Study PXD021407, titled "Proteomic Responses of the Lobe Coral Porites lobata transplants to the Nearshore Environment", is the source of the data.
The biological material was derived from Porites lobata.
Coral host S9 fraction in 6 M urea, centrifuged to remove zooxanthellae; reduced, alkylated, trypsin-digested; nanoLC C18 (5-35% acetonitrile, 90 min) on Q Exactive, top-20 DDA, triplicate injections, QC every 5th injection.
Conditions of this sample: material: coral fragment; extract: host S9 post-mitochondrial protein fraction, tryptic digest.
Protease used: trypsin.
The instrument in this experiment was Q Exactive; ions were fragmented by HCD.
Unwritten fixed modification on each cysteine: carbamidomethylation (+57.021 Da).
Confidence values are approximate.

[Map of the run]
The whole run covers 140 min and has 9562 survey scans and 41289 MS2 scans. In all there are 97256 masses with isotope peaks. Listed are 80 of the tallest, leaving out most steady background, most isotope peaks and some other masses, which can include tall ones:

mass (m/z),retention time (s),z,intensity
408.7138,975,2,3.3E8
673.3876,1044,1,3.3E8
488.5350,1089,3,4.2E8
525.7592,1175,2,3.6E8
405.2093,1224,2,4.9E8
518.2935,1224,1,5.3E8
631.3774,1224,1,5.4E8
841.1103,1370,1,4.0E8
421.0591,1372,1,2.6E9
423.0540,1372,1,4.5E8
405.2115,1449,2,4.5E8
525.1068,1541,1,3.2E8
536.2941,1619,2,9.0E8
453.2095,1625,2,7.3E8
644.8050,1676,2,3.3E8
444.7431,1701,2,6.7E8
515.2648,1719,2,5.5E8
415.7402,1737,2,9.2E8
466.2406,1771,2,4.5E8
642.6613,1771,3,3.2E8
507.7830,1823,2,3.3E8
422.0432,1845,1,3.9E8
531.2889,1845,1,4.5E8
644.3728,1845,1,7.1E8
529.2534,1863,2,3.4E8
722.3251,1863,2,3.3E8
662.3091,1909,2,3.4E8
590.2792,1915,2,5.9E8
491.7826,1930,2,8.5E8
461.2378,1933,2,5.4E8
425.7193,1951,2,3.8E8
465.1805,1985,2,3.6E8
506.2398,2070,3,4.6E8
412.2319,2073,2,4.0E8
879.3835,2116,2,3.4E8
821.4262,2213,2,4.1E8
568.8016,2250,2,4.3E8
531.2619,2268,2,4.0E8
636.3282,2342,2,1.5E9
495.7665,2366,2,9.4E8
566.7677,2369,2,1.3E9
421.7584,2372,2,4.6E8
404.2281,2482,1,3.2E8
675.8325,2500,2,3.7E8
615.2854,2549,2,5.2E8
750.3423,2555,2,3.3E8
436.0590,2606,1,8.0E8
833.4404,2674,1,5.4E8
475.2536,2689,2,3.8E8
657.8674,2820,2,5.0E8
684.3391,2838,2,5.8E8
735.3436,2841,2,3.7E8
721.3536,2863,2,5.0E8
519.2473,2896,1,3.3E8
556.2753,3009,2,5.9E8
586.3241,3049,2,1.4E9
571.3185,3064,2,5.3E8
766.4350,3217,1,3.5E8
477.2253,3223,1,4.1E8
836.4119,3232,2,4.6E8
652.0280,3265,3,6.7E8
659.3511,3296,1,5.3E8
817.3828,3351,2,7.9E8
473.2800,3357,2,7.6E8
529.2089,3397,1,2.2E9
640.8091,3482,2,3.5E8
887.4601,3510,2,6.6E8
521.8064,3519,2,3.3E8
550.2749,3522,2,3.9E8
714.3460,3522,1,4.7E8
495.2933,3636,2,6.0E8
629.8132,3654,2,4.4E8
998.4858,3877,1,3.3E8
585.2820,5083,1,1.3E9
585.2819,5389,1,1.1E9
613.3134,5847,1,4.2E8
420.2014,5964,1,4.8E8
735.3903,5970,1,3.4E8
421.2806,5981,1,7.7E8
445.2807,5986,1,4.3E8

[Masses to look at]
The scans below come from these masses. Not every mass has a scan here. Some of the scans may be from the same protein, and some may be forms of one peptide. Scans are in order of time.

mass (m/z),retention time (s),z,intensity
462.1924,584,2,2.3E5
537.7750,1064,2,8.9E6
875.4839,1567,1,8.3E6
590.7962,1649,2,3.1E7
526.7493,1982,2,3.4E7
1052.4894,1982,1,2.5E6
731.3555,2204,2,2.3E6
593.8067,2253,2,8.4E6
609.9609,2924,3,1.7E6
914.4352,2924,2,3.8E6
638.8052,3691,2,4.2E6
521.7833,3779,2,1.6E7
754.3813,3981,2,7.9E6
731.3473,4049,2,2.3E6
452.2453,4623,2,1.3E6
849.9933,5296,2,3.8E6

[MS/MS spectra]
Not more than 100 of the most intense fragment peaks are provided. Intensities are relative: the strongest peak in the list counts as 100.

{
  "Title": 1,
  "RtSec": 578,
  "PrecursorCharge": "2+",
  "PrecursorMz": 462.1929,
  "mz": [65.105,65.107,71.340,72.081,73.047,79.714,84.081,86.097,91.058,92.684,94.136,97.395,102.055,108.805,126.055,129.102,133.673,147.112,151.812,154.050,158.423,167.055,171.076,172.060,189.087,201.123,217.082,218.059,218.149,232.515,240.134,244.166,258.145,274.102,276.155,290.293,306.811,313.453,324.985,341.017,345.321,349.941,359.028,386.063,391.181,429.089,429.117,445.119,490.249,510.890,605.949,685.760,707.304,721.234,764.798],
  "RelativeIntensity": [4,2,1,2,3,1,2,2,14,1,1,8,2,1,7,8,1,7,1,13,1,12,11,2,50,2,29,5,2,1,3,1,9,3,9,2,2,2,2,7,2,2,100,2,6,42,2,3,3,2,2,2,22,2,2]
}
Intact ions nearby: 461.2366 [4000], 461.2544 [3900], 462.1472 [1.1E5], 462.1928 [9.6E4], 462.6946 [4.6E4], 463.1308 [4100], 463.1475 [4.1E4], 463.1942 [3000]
Possible sequences: {"SEGCVDEK": 0.90}
Source protein: Uncharacterized protein (PLOB_00033803, A0ABN8S309)
Fragment assignments: 72.08 immonium V; 84.08 immonium K-NH3; 102.06 immonium E; 129.10 y1-H2O; 147.11 y1; 189.09 a2; 217.08 b2; 258.15 y2-H2O; 274.10 b3; 276.16 y2; 391.18 y3; 490.25 y4; 707.30 y6

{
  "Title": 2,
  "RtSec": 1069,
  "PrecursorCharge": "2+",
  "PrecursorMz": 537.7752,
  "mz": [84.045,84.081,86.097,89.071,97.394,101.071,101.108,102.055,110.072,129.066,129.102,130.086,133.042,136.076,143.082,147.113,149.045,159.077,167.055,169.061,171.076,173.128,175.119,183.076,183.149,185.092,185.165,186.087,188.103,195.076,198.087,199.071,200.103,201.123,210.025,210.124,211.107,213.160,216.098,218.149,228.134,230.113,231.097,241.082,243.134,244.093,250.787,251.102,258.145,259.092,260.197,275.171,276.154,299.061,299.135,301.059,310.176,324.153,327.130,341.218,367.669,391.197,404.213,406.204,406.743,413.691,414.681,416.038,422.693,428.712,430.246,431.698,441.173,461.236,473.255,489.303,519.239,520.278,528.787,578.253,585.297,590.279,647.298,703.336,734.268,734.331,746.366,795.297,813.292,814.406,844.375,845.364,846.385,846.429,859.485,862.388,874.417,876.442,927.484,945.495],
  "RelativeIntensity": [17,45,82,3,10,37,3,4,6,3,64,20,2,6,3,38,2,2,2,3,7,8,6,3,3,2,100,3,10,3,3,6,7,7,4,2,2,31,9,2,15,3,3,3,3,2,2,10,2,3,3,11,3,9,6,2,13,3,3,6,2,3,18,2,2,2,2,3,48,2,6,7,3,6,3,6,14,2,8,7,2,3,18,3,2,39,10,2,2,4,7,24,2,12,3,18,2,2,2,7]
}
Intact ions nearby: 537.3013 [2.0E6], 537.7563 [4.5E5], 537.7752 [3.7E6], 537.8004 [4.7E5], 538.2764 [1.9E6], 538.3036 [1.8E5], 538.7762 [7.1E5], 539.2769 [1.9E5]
Possible sequences: {"LVQSGADEGAK": 0.99}
Source protein: methylmalonate-semialdehyde dehydrogenase (CoA acylating) (PLOB_00003751, A0ABN8Q993)
Fragment assignments: 84.05 immonium E-H2O; 84.08 immonium K-NH3; 86.10 immonium L/I; 101.07 immonium Q; 101.11 immonium K; 102.06 immonium E; 129.07 int(GA); 129.10 y1-H2O; 130.09 y1-NH3; 147.11 y1; 185.17 a2; 188.10 int(QS-CO); 198.09 int(QS-H2O); 201.12 y2-NH3; 213.16 b2; 216.10 int(QS); 218.15 y2; 228.13 int(VQ); 244.09 int(GAD); 258.15 y3-NH3; 275.17 y3; 324.15 y7++; 341.22 b3; 367.67 y8++; 404.21 y4; 422.69 y9-H2O++; 431.70 y9++; 519.24 y5; 590.28 y6; 647.30 y7; 734.33 y8; 844.38 y9-H2O; 845.36 y9-NH3; 862.39 y9

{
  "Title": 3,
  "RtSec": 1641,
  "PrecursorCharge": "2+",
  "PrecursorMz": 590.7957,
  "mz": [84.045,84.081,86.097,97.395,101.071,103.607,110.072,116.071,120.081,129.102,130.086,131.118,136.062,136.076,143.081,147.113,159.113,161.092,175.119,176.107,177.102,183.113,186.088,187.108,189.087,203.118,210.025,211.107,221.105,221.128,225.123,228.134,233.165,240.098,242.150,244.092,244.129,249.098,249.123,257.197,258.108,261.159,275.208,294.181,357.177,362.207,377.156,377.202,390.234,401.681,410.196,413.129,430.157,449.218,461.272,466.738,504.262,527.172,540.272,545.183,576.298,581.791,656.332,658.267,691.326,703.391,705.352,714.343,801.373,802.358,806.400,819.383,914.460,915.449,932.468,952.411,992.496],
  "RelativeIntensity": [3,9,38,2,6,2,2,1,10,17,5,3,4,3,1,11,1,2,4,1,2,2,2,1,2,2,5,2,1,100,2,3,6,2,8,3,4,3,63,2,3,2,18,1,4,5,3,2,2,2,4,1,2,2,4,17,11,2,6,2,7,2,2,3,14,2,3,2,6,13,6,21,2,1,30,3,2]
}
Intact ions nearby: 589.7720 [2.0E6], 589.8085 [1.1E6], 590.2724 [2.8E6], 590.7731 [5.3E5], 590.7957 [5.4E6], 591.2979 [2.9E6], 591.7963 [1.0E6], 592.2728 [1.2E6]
Possible sequences: {"TFIQDDADKK": 0.99}
Source protein: Uncharacterized protein (PLOB_00033803, A0ABN8S309)
Fragment assignments: 84.05 immonium Q-NH3; 84.08 immonium K-NH3; 86.10 immonium L/I; 101.07 immonium Q; 120.08 immonium F; 129.10 y1-H2O; 130.09 y1-NH3; 147.11 y1; 221.13 a2; 233.17 int(FI-CO); 242.15 int(IQ); 244.09 int(QD); 244.13 int(DK); 249.12 b2; 257.20 y2-H2O; 261.16 int(FI); 275.21 y2; 357.18 int(IQD); 362.21 b3; 390.23 y3; 401.68 y7-NH3++; 410.20 y7++; 430.16 int(QDDA); 461.27 y4; 466.74 y8++; 540.27 y9++; 576.30 y5; 581.79 p-H2O++; 691.33 y6; 801.37 y7-H2O; 802.36 y7-NH3; 819.38 y7; 914.46 y8-H2O; 915.45 y8-NH3; 932.47 y8

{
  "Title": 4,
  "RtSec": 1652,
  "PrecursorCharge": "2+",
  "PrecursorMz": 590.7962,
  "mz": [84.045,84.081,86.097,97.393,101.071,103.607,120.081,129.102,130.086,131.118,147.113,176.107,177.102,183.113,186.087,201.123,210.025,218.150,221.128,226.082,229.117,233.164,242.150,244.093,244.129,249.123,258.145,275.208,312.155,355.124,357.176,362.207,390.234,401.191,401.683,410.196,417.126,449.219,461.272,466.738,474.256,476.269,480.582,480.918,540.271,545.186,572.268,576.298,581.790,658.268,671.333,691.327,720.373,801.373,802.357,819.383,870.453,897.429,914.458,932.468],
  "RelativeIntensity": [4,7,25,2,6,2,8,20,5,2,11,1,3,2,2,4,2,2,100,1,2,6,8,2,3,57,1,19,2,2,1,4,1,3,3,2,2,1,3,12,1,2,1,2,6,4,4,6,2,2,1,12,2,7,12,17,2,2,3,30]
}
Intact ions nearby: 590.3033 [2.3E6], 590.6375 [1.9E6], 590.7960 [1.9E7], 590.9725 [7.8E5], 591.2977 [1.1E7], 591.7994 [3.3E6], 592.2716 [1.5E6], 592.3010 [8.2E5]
Same precursor as scan 3 and at about the same time. The peaks in common include scan 3's y4, y5, y6, y7, y7++, y8, y8++ and y9++.
Possible sequences: {"TFIQDDADKK": 0.99}
Source protein: Uncharacterized protein (PLOB_00033803, A0ABN8S309)
Fragment assignments: 84.05 immonium Q-NH3; 84.08 immonium K-NH3; 86.10 immonium L/I; 101.07 immonium Q; 120.08 immonium F; 129.10 y1-H2O; 130.09 y1-NH3; 147.11 y1; 221.13 a2; 242.15 int(IQ); 244.09 int(QD); 244.13 int(DK); 249.12 b2; 275.21 y2; 357.18 int(IQD); 362.21 b3; 390.23 y3; 401.19 y7-H2O++; 401.68 y7-NH3++; 410.20 y7++; 417.13 int(DDAD); 461.27 y4; 466.74 y8++; 540.27 y9++; 576.30 y5; 581.79 p-H2O++; 691.33 y6; 801.37 y7-H2O; 802.36 y7-NH3; 819.38 y7; 914.46 y8-H2O; 932.47 y8

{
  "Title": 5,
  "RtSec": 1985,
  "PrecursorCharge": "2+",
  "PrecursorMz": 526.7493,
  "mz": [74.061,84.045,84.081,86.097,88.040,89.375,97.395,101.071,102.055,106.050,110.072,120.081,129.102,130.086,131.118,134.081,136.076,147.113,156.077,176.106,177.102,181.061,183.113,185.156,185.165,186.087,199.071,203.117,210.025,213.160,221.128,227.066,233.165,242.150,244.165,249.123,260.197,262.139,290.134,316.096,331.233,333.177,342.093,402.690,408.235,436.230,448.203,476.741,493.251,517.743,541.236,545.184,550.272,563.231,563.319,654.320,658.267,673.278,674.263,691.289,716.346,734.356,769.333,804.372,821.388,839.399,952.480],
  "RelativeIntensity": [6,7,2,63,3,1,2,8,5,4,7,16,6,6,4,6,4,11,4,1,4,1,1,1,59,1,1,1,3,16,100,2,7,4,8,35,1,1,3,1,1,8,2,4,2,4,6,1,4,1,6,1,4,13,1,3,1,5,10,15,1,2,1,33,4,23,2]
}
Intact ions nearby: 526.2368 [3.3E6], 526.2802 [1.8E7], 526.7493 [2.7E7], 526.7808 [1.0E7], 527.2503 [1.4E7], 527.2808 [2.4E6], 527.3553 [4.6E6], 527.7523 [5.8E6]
Relative to scan 3, the neutral mass is about 128.09 Da lighter. Shared peaks include scan 3's b2 and y1. Moved by the same mass: that scan's y3 to 262.14 (y2 here), y4 to 333.18 (y3 here), y5 to 448.20 (y4 here), y6 to 563.23 (y5 here), y7 to 691.29 (y6 here).
Possible sequences: {"TFIQDDADK": 0.99}
Source protein: Uncharacterized protein (PLOB_00033803, A0ABN8S309)
Fragment assignments: 74.06 a1; 84.05 immonium Q-NH3; 84.08 immonium K-NH3; 86.10 immonium L/I; 88.04 immonium D; 101.07 immonium Q; 120.08 immonium F; 129.10 y1-H2O; 130.09 y1-NH3; 147.11 y1; 221.13 a2; 242.15 int(IQ); 249.12 b2; 262.14 y2; 333.18 y3; 402.69 y7++; 448.20 y4; 517.74 p-H2O++; 563.23 y5; 673.28 y6-H2O; 674.26 y6-NH3; 691.29 y6; 804.37 y7

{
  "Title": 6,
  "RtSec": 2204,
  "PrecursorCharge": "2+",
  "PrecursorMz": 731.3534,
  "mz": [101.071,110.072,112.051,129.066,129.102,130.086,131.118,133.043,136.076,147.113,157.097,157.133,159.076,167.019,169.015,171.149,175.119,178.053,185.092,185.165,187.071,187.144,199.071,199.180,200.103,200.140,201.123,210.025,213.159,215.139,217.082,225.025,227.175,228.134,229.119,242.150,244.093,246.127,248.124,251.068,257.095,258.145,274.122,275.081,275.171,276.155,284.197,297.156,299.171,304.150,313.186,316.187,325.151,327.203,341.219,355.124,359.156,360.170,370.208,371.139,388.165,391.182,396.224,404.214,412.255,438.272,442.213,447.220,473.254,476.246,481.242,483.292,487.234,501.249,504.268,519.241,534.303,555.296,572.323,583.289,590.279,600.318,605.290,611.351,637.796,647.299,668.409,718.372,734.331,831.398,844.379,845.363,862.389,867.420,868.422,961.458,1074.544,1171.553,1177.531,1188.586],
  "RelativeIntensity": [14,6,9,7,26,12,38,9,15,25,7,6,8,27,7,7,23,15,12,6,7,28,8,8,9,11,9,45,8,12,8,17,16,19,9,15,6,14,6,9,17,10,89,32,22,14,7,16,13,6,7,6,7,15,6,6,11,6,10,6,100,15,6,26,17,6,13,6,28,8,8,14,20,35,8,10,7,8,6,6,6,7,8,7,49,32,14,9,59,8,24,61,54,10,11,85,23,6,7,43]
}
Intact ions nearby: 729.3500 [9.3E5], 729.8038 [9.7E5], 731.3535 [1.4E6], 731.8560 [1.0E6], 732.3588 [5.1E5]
Relative to scan 2, this peptide measures about 387.16 Da heavier. The peaks in common include scan 2's y1, y3, y4, y5, y6, y7, y8 and y9. Shifted by that mass: scan 2's b2 to 600.32 (b5 here).
Possible sequences: {"ICNLVQSGADEGAK": 0.99}
Source protein: methylmalonate-semialdehyde dehydrogenase (CoA acylating) (PLOB_00003751, A0ABN8Q993)
Fragment assignments: 101.07 immonium Q; 129.07 int(GA); 129.10 y1-H2O; 130.09 y1-NH3; 133.04 immonium C(cam); 147.11 y1; 159.08 int(AD-CO); 185.17 int(LV-CO); 187.07 int(AD); 200.14 y2-H2O; 201.12 y2-NH3; 213.16 int(LV); 228.13 int(NL); 244.09 int(GAD); 246.13 a2; 258.15 y3-NH3; 274.12 b2; 275.08 int(CN); 275.17 y3; 327.20 int(NLV); 341.22 int(LVQ); 359.16 y8-NH3++; 360.17 a3; 371.14 b3-NH3; 388.17 b3; 404.21 y4; 473.25 a4; 487.23 int(CNLV); 501.25 b4; 519.24 y5; 572.32 a5; 583.29 b5-NH3; 590.28 y6; 600.32 b5; 647.30 y7; 734.33 y8; 844.38 y9-H2O; 845.36 y9-NH3; 862.39 y9; 961.46 y10; 1074.54 y11; 1171.55 y12-NH3; 1188.59 y12

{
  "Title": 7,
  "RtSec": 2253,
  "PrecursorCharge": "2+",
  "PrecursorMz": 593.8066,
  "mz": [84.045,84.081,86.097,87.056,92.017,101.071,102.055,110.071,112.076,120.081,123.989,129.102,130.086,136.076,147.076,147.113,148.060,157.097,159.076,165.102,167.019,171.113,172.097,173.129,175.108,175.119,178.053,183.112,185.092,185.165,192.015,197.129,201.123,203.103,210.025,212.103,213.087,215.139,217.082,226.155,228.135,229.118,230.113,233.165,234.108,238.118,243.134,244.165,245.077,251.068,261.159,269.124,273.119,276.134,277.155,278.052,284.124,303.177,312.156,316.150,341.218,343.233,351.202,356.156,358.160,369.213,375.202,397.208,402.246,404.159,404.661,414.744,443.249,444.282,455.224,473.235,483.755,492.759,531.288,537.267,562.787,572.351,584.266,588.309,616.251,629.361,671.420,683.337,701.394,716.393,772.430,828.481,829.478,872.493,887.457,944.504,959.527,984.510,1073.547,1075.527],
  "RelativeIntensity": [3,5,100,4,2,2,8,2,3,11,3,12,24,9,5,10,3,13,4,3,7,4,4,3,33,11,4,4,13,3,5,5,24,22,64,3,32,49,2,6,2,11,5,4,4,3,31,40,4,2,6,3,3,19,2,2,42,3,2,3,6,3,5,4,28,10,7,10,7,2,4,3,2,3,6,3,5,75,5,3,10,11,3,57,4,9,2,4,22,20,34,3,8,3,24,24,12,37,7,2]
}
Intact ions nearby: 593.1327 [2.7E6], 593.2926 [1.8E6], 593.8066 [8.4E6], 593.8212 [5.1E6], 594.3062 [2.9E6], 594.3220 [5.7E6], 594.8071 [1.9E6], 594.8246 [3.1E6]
Possible sequences: {"TTPDALGEVQR": 0.99}
Source protein: methylmalonate-semialdehyde dehydrogenase (CoA acylating) (PLOB_00003751, A0ABN8Q993)
Fragment assignments: 84.05 immonium E-H2O; 86.10 immonium L/I; 101.07 immonium Q; 102.06 immonium E; 175.11 a2; 175.12 y1; 185.09 b2-H2O; 203.10 b2; 284.12 int(PDA); 303.18 y2; 351.20 y6++; 397.21 int(PDAL); 402.25 y3; 483.76 y9-H2O++; 492.76 y9++; 531.29 y4; 588.31 y5; 701.39 y6; 772.43 y7; 887.46 y8; 984.51 y9

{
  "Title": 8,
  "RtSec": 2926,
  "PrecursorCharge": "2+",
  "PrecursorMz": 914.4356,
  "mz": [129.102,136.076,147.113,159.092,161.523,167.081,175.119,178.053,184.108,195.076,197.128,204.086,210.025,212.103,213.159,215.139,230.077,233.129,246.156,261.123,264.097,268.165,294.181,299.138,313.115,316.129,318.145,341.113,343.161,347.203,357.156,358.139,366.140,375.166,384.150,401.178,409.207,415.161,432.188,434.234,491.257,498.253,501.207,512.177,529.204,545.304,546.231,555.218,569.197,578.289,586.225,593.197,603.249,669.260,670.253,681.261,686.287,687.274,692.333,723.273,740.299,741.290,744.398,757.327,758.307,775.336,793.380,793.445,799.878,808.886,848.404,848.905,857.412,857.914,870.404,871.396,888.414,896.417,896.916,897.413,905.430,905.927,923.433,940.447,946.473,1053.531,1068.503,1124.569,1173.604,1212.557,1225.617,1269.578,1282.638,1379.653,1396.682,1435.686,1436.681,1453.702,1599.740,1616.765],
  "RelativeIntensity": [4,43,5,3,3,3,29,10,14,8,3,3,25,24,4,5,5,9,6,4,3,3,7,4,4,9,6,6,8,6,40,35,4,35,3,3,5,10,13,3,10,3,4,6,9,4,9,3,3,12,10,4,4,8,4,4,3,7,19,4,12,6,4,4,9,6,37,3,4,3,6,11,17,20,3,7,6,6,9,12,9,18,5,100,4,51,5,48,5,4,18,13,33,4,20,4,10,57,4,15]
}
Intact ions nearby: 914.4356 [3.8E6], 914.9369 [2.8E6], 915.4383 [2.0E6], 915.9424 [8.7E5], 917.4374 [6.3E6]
Possible sequences: {"NPYGNGTAIFTNSGSTAR": 0.99}
Source protein: methylmalonate-semialdehyde dehydrogenase (CoA acylating) (PLOB_00003751, A0ABN8Q993)
Fragment assignments: 136.08 immonium Y; 175.12 y1; 184.11 a2; 195.08 b2-NH3; 212.10 b2; 233.13 int(PY-CO); 246.16 y2; 261.12 int(PY); 318.15 int(PYG); 347.20 y3; 357.16 b3-H2O; 358.14 b3-NH3; 375.17 b3; 415.16 b4-NH3; 432.19 b4; 434.23 y4; 491.26 y5; 529.20 b5-NH3; 546.23 b5; 578.29 y6; 586.23 b6-NH3; 603.25 b6; 686.29 b7-H2O; 687.27 b7-NH3; 692.33 y7; 757.33 b8-H2O; 758.31 b8-NH3; 775.34 b8; 793.38 y8; 799.88 y16-H2O++; 808.89 y16++; 848.40 y17-H2O++; 848.91 y17-NH3++; 857.41 y17++; 857.91 y17++ isotope; 870.40 b9-H2O; 871.40 b9-NH3; 888.41 b9; 905.43 p-H2O++; 905.93 p-NH3++; 940.45 y9; 1053.53 y10; 1124.57 y11; 1225.62 y12; 1282.64 y13; 1379.65 y14-NH3; 1396.68 y14; 1435.69 y15-H2O; 1436.68 y15-NH3; 1453.70 y15; 1599.74 y16-NH3; 1616.77 y16

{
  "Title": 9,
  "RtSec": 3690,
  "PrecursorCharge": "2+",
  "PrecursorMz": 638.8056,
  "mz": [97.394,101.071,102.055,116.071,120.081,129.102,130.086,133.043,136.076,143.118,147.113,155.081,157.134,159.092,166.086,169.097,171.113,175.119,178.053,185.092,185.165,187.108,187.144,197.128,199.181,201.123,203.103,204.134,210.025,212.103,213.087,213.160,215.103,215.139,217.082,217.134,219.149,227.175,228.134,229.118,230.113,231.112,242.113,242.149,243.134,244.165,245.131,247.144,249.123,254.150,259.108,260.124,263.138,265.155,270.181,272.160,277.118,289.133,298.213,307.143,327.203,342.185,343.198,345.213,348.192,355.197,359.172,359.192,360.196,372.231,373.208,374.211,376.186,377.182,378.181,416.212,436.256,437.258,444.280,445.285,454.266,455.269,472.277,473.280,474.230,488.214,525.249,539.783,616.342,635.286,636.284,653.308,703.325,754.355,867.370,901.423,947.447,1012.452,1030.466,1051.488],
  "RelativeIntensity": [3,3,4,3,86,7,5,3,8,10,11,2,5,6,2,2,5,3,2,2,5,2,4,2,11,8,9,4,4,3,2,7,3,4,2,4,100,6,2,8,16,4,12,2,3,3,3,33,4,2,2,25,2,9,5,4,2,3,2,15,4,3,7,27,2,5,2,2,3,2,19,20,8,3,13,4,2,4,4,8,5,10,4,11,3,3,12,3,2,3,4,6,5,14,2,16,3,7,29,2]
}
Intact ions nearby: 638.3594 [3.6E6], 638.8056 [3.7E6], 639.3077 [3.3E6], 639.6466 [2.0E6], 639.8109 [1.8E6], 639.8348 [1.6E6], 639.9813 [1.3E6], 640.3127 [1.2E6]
Possible sequences: {"FVEFTQFACK": 0.99}
Source protein: Uncharacterized protein (PLOB_00033803, A0ABN8S309)
Fragment assignments: 101.07 immonium Q; 102.06 immonium E; 120.08 immonium F; 129.10 y1-H2O; 130.09 y1-NH3; 133.04 immonium C(cam); 147.11 y1; 201.12 int(VE-CO); 212.10 int(TQ-H2O); 219.15 a2; 229.12 int(VE); 230.11 int(TQ); 231.11 int(FT-H2O); 247.14 b2; 249.12 int(FT); 259.11 int(EF-H2O); 277.12 int(EF); 289.13 y2-H2O; 307.14 y2; 348.19 a3; 359.17 int(FTQ-H2O); 376.19 b3; 377.18 int(FTQ); 378.18 y3; 525.25 y4; 636.28 y5-NH3; 653.31 y5; 754.36 y6; 901.42 y7; 1012.45 y8-H2O; 1030.47 y8

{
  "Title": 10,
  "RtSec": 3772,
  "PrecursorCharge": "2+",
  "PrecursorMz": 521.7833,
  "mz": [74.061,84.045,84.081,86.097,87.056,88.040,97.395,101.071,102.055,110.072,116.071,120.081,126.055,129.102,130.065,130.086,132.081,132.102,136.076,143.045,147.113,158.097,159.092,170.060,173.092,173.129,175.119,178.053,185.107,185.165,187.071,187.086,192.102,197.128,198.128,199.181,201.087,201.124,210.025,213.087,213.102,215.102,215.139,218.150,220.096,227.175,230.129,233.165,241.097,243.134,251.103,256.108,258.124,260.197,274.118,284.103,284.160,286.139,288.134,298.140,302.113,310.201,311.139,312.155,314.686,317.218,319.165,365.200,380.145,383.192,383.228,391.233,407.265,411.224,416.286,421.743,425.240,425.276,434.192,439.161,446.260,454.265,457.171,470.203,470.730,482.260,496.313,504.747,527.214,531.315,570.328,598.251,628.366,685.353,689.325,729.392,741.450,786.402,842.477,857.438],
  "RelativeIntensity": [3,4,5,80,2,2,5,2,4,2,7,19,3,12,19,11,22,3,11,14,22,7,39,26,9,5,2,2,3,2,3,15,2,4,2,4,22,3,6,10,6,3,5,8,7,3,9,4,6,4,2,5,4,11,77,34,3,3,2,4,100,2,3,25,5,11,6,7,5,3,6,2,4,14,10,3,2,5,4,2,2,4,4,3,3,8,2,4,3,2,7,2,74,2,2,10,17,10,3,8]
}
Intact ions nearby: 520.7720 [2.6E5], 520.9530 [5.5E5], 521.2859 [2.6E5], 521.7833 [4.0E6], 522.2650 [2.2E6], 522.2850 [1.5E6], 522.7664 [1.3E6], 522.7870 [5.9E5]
Possible sequences: {"DWIPDVVAK": 0.99}
Source protein: methylmalonate-semialdehyde dehydrogenase (CoA acylating) (PLOB_00003751, A0ABN8Q993)
Fragment assignments: 84.08 immonium K-NH3; 86.10 immonium L/I; 88.04 a1; 129.10 y1-H2O; 130.09 y1-NH3; 147.11 y1; 159.09 immonium W; 201.12 y2-NH3; 213.09 int(PD); 215.10 int(DV); 218.15 y2; 274.12 a2; 284.10 b2-H2O; 302.11 b2; 312.16 int(PDV); 314.69 y6++; 317.22 y3; 411.22 int(PDVV); 416.29 y4; 425.24 int(IPDV); 482.26 int(PDVVA); 531.32 y5; 628.37 y6; 741.45 y7

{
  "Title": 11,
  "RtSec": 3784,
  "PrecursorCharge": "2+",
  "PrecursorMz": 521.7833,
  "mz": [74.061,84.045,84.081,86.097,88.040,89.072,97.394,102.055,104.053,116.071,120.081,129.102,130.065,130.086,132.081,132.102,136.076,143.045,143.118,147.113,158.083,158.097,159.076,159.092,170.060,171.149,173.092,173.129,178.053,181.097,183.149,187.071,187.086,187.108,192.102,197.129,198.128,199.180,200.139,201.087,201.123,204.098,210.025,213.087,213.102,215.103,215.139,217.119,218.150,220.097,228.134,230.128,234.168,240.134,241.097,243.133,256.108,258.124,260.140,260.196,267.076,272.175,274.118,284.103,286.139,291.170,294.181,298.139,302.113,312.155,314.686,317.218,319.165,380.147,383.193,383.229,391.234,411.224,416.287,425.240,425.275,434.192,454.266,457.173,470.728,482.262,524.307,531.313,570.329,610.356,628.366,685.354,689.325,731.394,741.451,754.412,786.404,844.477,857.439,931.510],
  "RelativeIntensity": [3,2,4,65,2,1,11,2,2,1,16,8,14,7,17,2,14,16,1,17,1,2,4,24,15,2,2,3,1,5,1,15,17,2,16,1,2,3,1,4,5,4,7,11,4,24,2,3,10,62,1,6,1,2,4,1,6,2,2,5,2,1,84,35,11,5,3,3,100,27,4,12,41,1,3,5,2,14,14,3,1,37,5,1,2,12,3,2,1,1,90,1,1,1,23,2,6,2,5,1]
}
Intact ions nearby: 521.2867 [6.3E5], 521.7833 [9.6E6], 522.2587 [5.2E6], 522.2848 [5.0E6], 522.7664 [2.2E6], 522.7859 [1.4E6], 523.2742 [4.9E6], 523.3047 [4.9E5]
The same precursor as scan 10 and at about the same time. The peaks in common include that scan's y1, y2, y3, y4, y5, y6, y6++ and y7.
Possible sequences: {"DWIPDVVAK": 0.99}
Source protein: methylmalonate-semialdehyde dehydrogenase (CoA acylating) (PLOB_00003751, A0ABN8Q993)
Fragment assignments: 84.08 immonium K-NH3; 86.10 immonium L/I; 88.04 a1; 129.10 y1-H2O; 130.09 y1-NH3; 147.11 y1; 159.09 immonium W; 187.11 int(DV-CO); 200.14 y2-H2O; 201.12 y2-NH3; 213.09 int(PD); 215.10 int(DV); 218.15 y2; 274.12 a2; 284.10 b2-H2O; 302.11 b2; 312.16 int(PDV); 314.69 y6++; 317.22 y3; 411.22 int(PDVV); 416.29 y4; 425.24 int(IPDV); 482.26 int(PDVVA); 531.31 y5; 610.36 y6-H2O; 628.37 y6; 741.45 y7

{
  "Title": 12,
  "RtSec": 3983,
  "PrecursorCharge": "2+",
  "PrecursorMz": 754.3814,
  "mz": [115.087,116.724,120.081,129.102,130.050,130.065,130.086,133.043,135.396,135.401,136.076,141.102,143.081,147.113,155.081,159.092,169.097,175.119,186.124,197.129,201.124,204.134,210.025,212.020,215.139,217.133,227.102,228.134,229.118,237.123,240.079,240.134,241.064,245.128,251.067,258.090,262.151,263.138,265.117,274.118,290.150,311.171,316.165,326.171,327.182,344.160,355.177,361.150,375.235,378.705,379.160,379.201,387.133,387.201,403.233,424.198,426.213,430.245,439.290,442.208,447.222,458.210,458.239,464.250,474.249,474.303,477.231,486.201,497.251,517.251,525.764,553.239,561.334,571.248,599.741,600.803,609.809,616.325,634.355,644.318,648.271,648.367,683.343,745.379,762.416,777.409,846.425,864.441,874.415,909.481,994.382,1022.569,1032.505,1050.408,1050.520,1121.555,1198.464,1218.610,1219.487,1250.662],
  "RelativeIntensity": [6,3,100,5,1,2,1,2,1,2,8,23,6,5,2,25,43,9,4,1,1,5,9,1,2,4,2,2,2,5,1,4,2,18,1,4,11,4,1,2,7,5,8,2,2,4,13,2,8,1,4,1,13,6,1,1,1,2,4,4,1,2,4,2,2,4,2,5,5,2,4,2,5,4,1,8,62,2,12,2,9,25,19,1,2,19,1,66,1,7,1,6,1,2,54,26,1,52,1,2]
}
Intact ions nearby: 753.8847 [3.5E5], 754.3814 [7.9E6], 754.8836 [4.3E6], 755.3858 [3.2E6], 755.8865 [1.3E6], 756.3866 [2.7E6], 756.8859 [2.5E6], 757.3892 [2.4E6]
Possible sequences: {"AAFPAWSESSVLSR": 0.99}
Source protein: methylmalonate-semialdehyde dehydrogenase (CoA acylating) (PLOB_00003751, A0ABN8Q993)
Fragment assignments: 115.09 a2; 120.08 immonium F; 141.10 int(PA-CO); 143.08 b2; 159.09 immonium W; 169.10 int(PA); 175.12 y1; 201.12 int(LS); 217.13 int(FP-CO); 245.13 int(FP); 262.15 y2; 274.12 int(WS); 290.15 b3; 316.17 int(AFP); 355.18 int(PAW); 375.24 y3; 387.20 b4; 430.25 a5; 442.21 int(PAWS); 458.24 b5; 474.30 y4; 517.25 y9-NH3++; 525.76 y9++; 561.33 y5; 571.25 int(PAWSE); 600.80 y11-H2O++; 609.81 y11++; 616.33 a6; 644.32 b6; 648.37 y6; 683.34 y12++; 745.38 p-H2O++; 777.41 y7; 846.43 y8-H2O; 864.44 y8; 1032.51 y9-H2O; 1050.52 y9; 1121.56 y10; 1218.61 y11

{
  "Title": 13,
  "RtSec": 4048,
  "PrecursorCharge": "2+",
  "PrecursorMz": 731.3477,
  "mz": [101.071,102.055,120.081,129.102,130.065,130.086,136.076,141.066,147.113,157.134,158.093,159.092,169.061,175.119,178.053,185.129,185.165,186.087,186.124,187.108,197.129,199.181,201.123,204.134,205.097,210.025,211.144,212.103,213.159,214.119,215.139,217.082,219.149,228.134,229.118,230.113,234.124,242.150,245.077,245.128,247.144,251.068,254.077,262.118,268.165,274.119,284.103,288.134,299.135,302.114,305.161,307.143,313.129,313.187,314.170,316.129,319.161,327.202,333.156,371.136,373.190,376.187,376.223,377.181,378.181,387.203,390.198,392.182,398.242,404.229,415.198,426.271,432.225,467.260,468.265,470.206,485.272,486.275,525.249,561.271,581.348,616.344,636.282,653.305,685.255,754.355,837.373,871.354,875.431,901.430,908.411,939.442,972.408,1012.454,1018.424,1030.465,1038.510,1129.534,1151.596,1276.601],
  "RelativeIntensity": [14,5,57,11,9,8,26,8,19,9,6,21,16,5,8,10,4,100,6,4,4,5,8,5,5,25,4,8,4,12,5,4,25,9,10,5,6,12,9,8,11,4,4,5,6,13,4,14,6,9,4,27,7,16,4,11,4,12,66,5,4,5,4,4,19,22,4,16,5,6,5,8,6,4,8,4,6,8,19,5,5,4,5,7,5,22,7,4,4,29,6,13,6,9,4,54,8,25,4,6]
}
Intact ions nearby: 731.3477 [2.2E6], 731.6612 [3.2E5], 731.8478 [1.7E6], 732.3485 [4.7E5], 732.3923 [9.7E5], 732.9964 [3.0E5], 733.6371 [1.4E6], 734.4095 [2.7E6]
Compared with scan 9, this peptide measures about 185.08 Da heavier. Recurring here: scan 9's y1, y2, y3, y4, y5, y6, y7 and y8. Shifted by that mass: that scan's b2 to 432.23 (b4 here), b3 to 561.27 (b5 here).
Possible sequences: {"ANFVEFTQFACK": 0.99}
Source protein: Uncharacterized protein (PLOB_00033803, A0ABN8S309)
Fragment assignments: 101.07 immonium Q; 102.06 immonium E; 120.08 immonium F; 129.10 y1-H2O; 130.09 y1-NH3; 147.11 y1; 158.09 a2; 169.06 b2-NH3; 186.09 b2; 201.12 int(VE-CO); 212.10 int(TQ-H2O); 219.15 int(FV-CO); 229.12 int(VE); 230.11 int(TQ); 234.12 int(NF-CO); 247.14 int(FV); 262.12 int(NF); 305.16 a3; 307.14 y2; 316.13 b3-NH3; 333.16 b3; 376.19 int(FVE); 377.18 int(FTQ); 378.18 y3; 404.23 a4; 415.20 b4-NH3; 432.23 b4; 525.25 y4; 561.27 b5; 636.28 y5-NH3; 653.31 y5; 754.36 y6; 901.43 y7; 1012.45 y8-H2O; 1030.47 y8; 1129.53 y9; 1276.60 y10

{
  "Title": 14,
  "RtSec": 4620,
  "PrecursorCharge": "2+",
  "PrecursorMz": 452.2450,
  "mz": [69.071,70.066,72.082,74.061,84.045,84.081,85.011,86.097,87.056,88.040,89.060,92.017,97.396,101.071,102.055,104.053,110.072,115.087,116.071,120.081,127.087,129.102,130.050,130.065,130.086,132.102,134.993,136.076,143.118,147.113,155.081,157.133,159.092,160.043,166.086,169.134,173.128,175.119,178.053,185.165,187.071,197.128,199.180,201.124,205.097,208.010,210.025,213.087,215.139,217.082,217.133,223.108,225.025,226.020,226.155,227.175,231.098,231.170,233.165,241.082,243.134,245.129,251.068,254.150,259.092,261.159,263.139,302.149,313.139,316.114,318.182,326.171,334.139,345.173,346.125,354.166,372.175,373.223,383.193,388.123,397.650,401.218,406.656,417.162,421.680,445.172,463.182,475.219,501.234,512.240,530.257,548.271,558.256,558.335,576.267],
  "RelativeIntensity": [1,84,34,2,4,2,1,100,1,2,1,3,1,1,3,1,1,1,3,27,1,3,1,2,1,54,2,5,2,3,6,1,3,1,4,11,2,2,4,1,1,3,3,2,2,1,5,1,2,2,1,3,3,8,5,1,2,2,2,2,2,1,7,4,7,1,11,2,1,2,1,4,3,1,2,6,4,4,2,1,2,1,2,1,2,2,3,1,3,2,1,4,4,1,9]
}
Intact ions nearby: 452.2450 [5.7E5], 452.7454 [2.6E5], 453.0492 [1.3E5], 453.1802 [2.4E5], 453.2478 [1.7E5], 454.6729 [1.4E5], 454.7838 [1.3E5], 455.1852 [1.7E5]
Possible sequences: {"EEIFGPVL": 0.90}
Source protein: methylmalonate-semialdehyde dehydrogenase (CoA acylating) (PLOB_00003751, A0ABN8Q993)
Fragment assignments: 70.07 immonium P; 72.08 immonium V; 84.05 immonium E-H2O; 86.10 immonium L/I; 102.06 a1; 120.08 immonium F; 127.09 int(GP-CO); 132.10 y1; 155.08 int(GP); 169.13 int(PV-CO); 197.13 int(PV); 205.10 int(FG); 215.14 int(EI-CO); 231.10 a2; 231.17 y2; 233.17 int(IF-CO); 241.08 b2-H2O; 243.13 int(EI); 254.15 int(GPV); 259.09 b2; 261.16 int(IF); 302.15 int(FGP); 318.18 int(IFG); 354.17 b3-H2O; 372.18 b3; 401.22 int(FGPV); 501.23 b4-H2O; 548.27 a5; 558.26 b5-H2O; 576.27 b5

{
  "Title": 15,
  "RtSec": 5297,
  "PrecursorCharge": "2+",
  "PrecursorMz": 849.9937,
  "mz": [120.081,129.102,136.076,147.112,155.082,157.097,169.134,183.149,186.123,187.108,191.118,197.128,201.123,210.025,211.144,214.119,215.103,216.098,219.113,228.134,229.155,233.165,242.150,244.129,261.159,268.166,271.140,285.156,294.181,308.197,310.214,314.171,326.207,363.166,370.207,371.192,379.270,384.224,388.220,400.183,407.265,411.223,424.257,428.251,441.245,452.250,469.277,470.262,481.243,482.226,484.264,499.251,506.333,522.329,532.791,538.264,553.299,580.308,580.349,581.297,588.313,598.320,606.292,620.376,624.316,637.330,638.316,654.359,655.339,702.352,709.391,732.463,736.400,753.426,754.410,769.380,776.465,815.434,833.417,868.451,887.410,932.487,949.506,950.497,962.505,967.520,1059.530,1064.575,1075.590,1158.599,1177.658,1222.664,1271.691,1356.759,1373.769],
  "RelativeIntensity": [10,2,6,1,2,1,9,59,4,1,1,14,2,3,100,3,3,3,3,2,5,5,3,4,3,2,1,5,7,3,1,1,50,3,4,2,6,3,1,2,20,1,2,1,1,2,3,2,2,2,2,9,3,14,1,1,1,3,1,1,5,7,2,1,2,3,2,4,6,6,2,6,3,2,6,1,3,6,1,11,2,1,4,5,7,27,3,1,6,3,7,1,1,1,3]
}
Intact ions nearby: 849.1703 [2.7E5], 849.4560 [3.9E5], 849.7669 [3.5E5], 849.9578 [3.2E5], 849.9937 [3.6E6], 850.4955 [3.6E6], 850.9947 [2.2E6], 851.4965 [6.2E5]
Possible sequences: {"VDVGQVGVNVPIPVPLP": 0.99}
Source protein: methylmalonate-semialdehyde dehydrogenase (CoA acylating) (PLOB_00003751, A0ABN8Q993)
Fragment assignments: 187.11 a2; 211.14 y2-H2O; 215.10 b2; 229.16 y2; 271.14 int(GVN); 285.16 int(VGQ); 294.18 int(PVP); 308.20 y3-H2O; 310.21 int(VPI); 314.17 b3; 326.21 y3; 370.21 int(VGVN); 371.19 b4; 384.22 int(VGQV); 400.18 int(DVGQ); 407.27 y4-H2O; 424.26 int(NVPI); 481.24 b5-H2O; 482.23 b5-NH3; 499.25 b5; 522.33 y5; 580.31 b6-H2O; 581.30 b6-NH3; 598.32 b6; 637.33 b7-H2O; 638.32 b7-NH3; 655.34 b7; 732.46 y7; 736.40 b8-H2O; 754.41 b8; 868.45 b9; 949.51 b10-H2O; 950.50 b10-NH3; 967.52 b10; 1064.58 b11; 1177.66 b12; 1356.76 b14-NH3; 1373.77 b14

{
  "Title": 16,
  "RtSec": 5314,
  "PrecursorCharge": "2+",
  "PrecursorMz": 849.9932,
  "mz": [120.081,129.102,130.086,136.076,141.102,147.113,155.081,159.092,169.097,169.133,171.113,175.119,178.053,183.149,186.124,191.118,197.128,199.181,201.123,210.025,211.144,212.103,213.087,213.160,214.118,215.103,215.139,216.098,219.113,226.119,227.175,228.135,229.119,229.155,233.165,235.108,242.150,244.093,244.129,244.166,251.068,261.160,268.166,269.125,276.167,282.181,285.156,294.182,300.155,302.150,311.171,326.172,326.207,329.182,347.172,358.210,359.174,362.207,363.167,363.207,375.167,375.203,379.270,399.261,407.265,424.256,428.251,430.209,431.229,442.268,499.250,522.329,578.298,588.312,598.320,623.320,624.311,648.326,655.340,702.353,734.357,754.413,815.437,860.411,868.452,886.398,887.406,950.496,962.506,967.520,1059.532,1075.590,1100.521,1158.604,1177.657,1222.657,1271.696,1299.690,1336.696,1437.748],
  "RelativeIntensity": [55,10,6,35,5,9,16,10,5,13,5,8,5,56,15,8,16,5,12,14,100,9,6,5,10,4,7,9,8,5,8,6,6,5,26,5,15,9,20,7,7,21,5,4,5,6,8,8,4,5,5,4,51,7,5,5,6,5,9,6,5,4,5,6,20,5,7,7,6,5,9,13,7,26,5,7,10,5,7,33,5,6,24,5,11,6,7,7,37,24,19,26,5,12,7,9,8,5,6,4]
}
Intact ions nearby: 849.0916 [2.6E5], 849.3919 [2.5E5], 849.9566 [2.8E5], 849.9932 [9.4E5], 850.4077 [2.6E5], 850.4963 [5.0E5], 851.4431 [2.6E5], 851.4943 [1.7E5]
The same precursor as scan 15 and at about the same time. The peaks in common include that scan's b7, b8, b9, b10, b12, y2, y3 and y5.
Possible sequences: {"VDVGQVGVNVPIPVPLP": 0.90}
Source protein: methylmalonate-semialdehyde dehydrogenase (CoA acylating) (PLOB_00003751, A0ABN8Q993)
Fragment assignments: 211.14 y2-H2O; 215.10 b2; 229.16 y2; 326.21 y3; 407.27 y4-H2O; 499.25 b5; 522.33 y5; 598.32 b6; 655.34 b7; 754.41 b8; 868.45 b9; 950.50 b10-NH3; 967.52 b10; 1177.66 b12

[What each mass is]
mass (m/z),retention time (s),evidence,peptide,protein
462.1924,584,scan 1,SEGCVDEK,Uncharacterized protein (A0ABN8S309)
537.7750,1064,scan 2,LVQSGADEGAK,methylmalonate-semialdehyde dehydrogenase (CoA acylating) (A0ABN8Q993)
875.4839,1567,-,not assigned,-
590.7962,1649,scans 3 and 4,TFIQDDADKK,Uncharacterized protein (A0ABN8S309)
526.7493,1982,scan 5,TFIQDDADK,Uncharacterized protein (A0ABN8S309)
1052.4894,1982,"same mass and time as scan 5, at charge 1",TFIQDDADK,Uncharacterized protein (A0ABN8S309)
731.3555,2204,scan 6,ICNLVQSGADEGAK,methylmalonate-semialdehyde dehydrogenase (CoA acylating) (A0ABN8Q993)
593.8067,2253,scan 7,TTPDALGEVQR,methylmalonate-semialdehyde dehydrogenase (CoA acylating) (A0ABN8Q993)
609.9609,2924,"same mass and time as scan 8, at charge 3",NPYGNGTAIFTNSGSTAR,methylmalonate-semialdehyde dehydrogenase (CoA acylating) (A0ABN8Q993)
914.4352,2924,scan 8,NPYGNGTAIFTNSGSTAR,methylmalonate-semialdehyde dehydrogenase (CoA acylating) (A0ABN8Q993)
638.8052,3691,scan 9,FVEFTQFACK,Uncharacterized protein (A0ABN8S309)
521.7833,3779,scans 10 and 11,DWIPDVVAK,methylmalonate-semialdehyde dehydrogenase (CoA acylating) (A0ABN8Q993)
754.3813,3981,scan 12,AAFPAWSESSVLSR,methylmalonate-semialdehyde dehydrogenase (CoA acylating) (A0ABN8Q993)
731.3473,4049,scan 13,ANFVEFTQFACK,Uncharacterized protein (A0ABN8S309)
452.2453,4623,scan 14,EEIFGPVL,methylmalonate-semialdehyde dehydrogenase (CoA acylating) (A0ABN8Q993)
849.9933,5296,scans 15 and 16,VDVGQVGVNVPIPVPLP,methylmalonate-semialdehyde dehydrogenase (CoA acylating) (A0ABN8Q993)

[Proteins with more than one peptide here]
- Scans 1, 3, 4, 5, 9 and 13: 5 peptides of Uncharacterized protein (PLOB_00033803, A0ABN8S309). These scans cover residues 75-82, 89-98 and 112-123 of its 129 residues.
- Scans 2, 6, 7, 8, 10, 11, 12, 14, 15 and 16: 8 peptides of methylmalonate-semialdehyde dehydrogenase (CoA acylating) (PLOB_00003751, A0ABN8Q993). These scans cover residues 85-98, 127-137, 328-336, 364-377, 413-420, 438-455 and 461-477 of its 531 residues.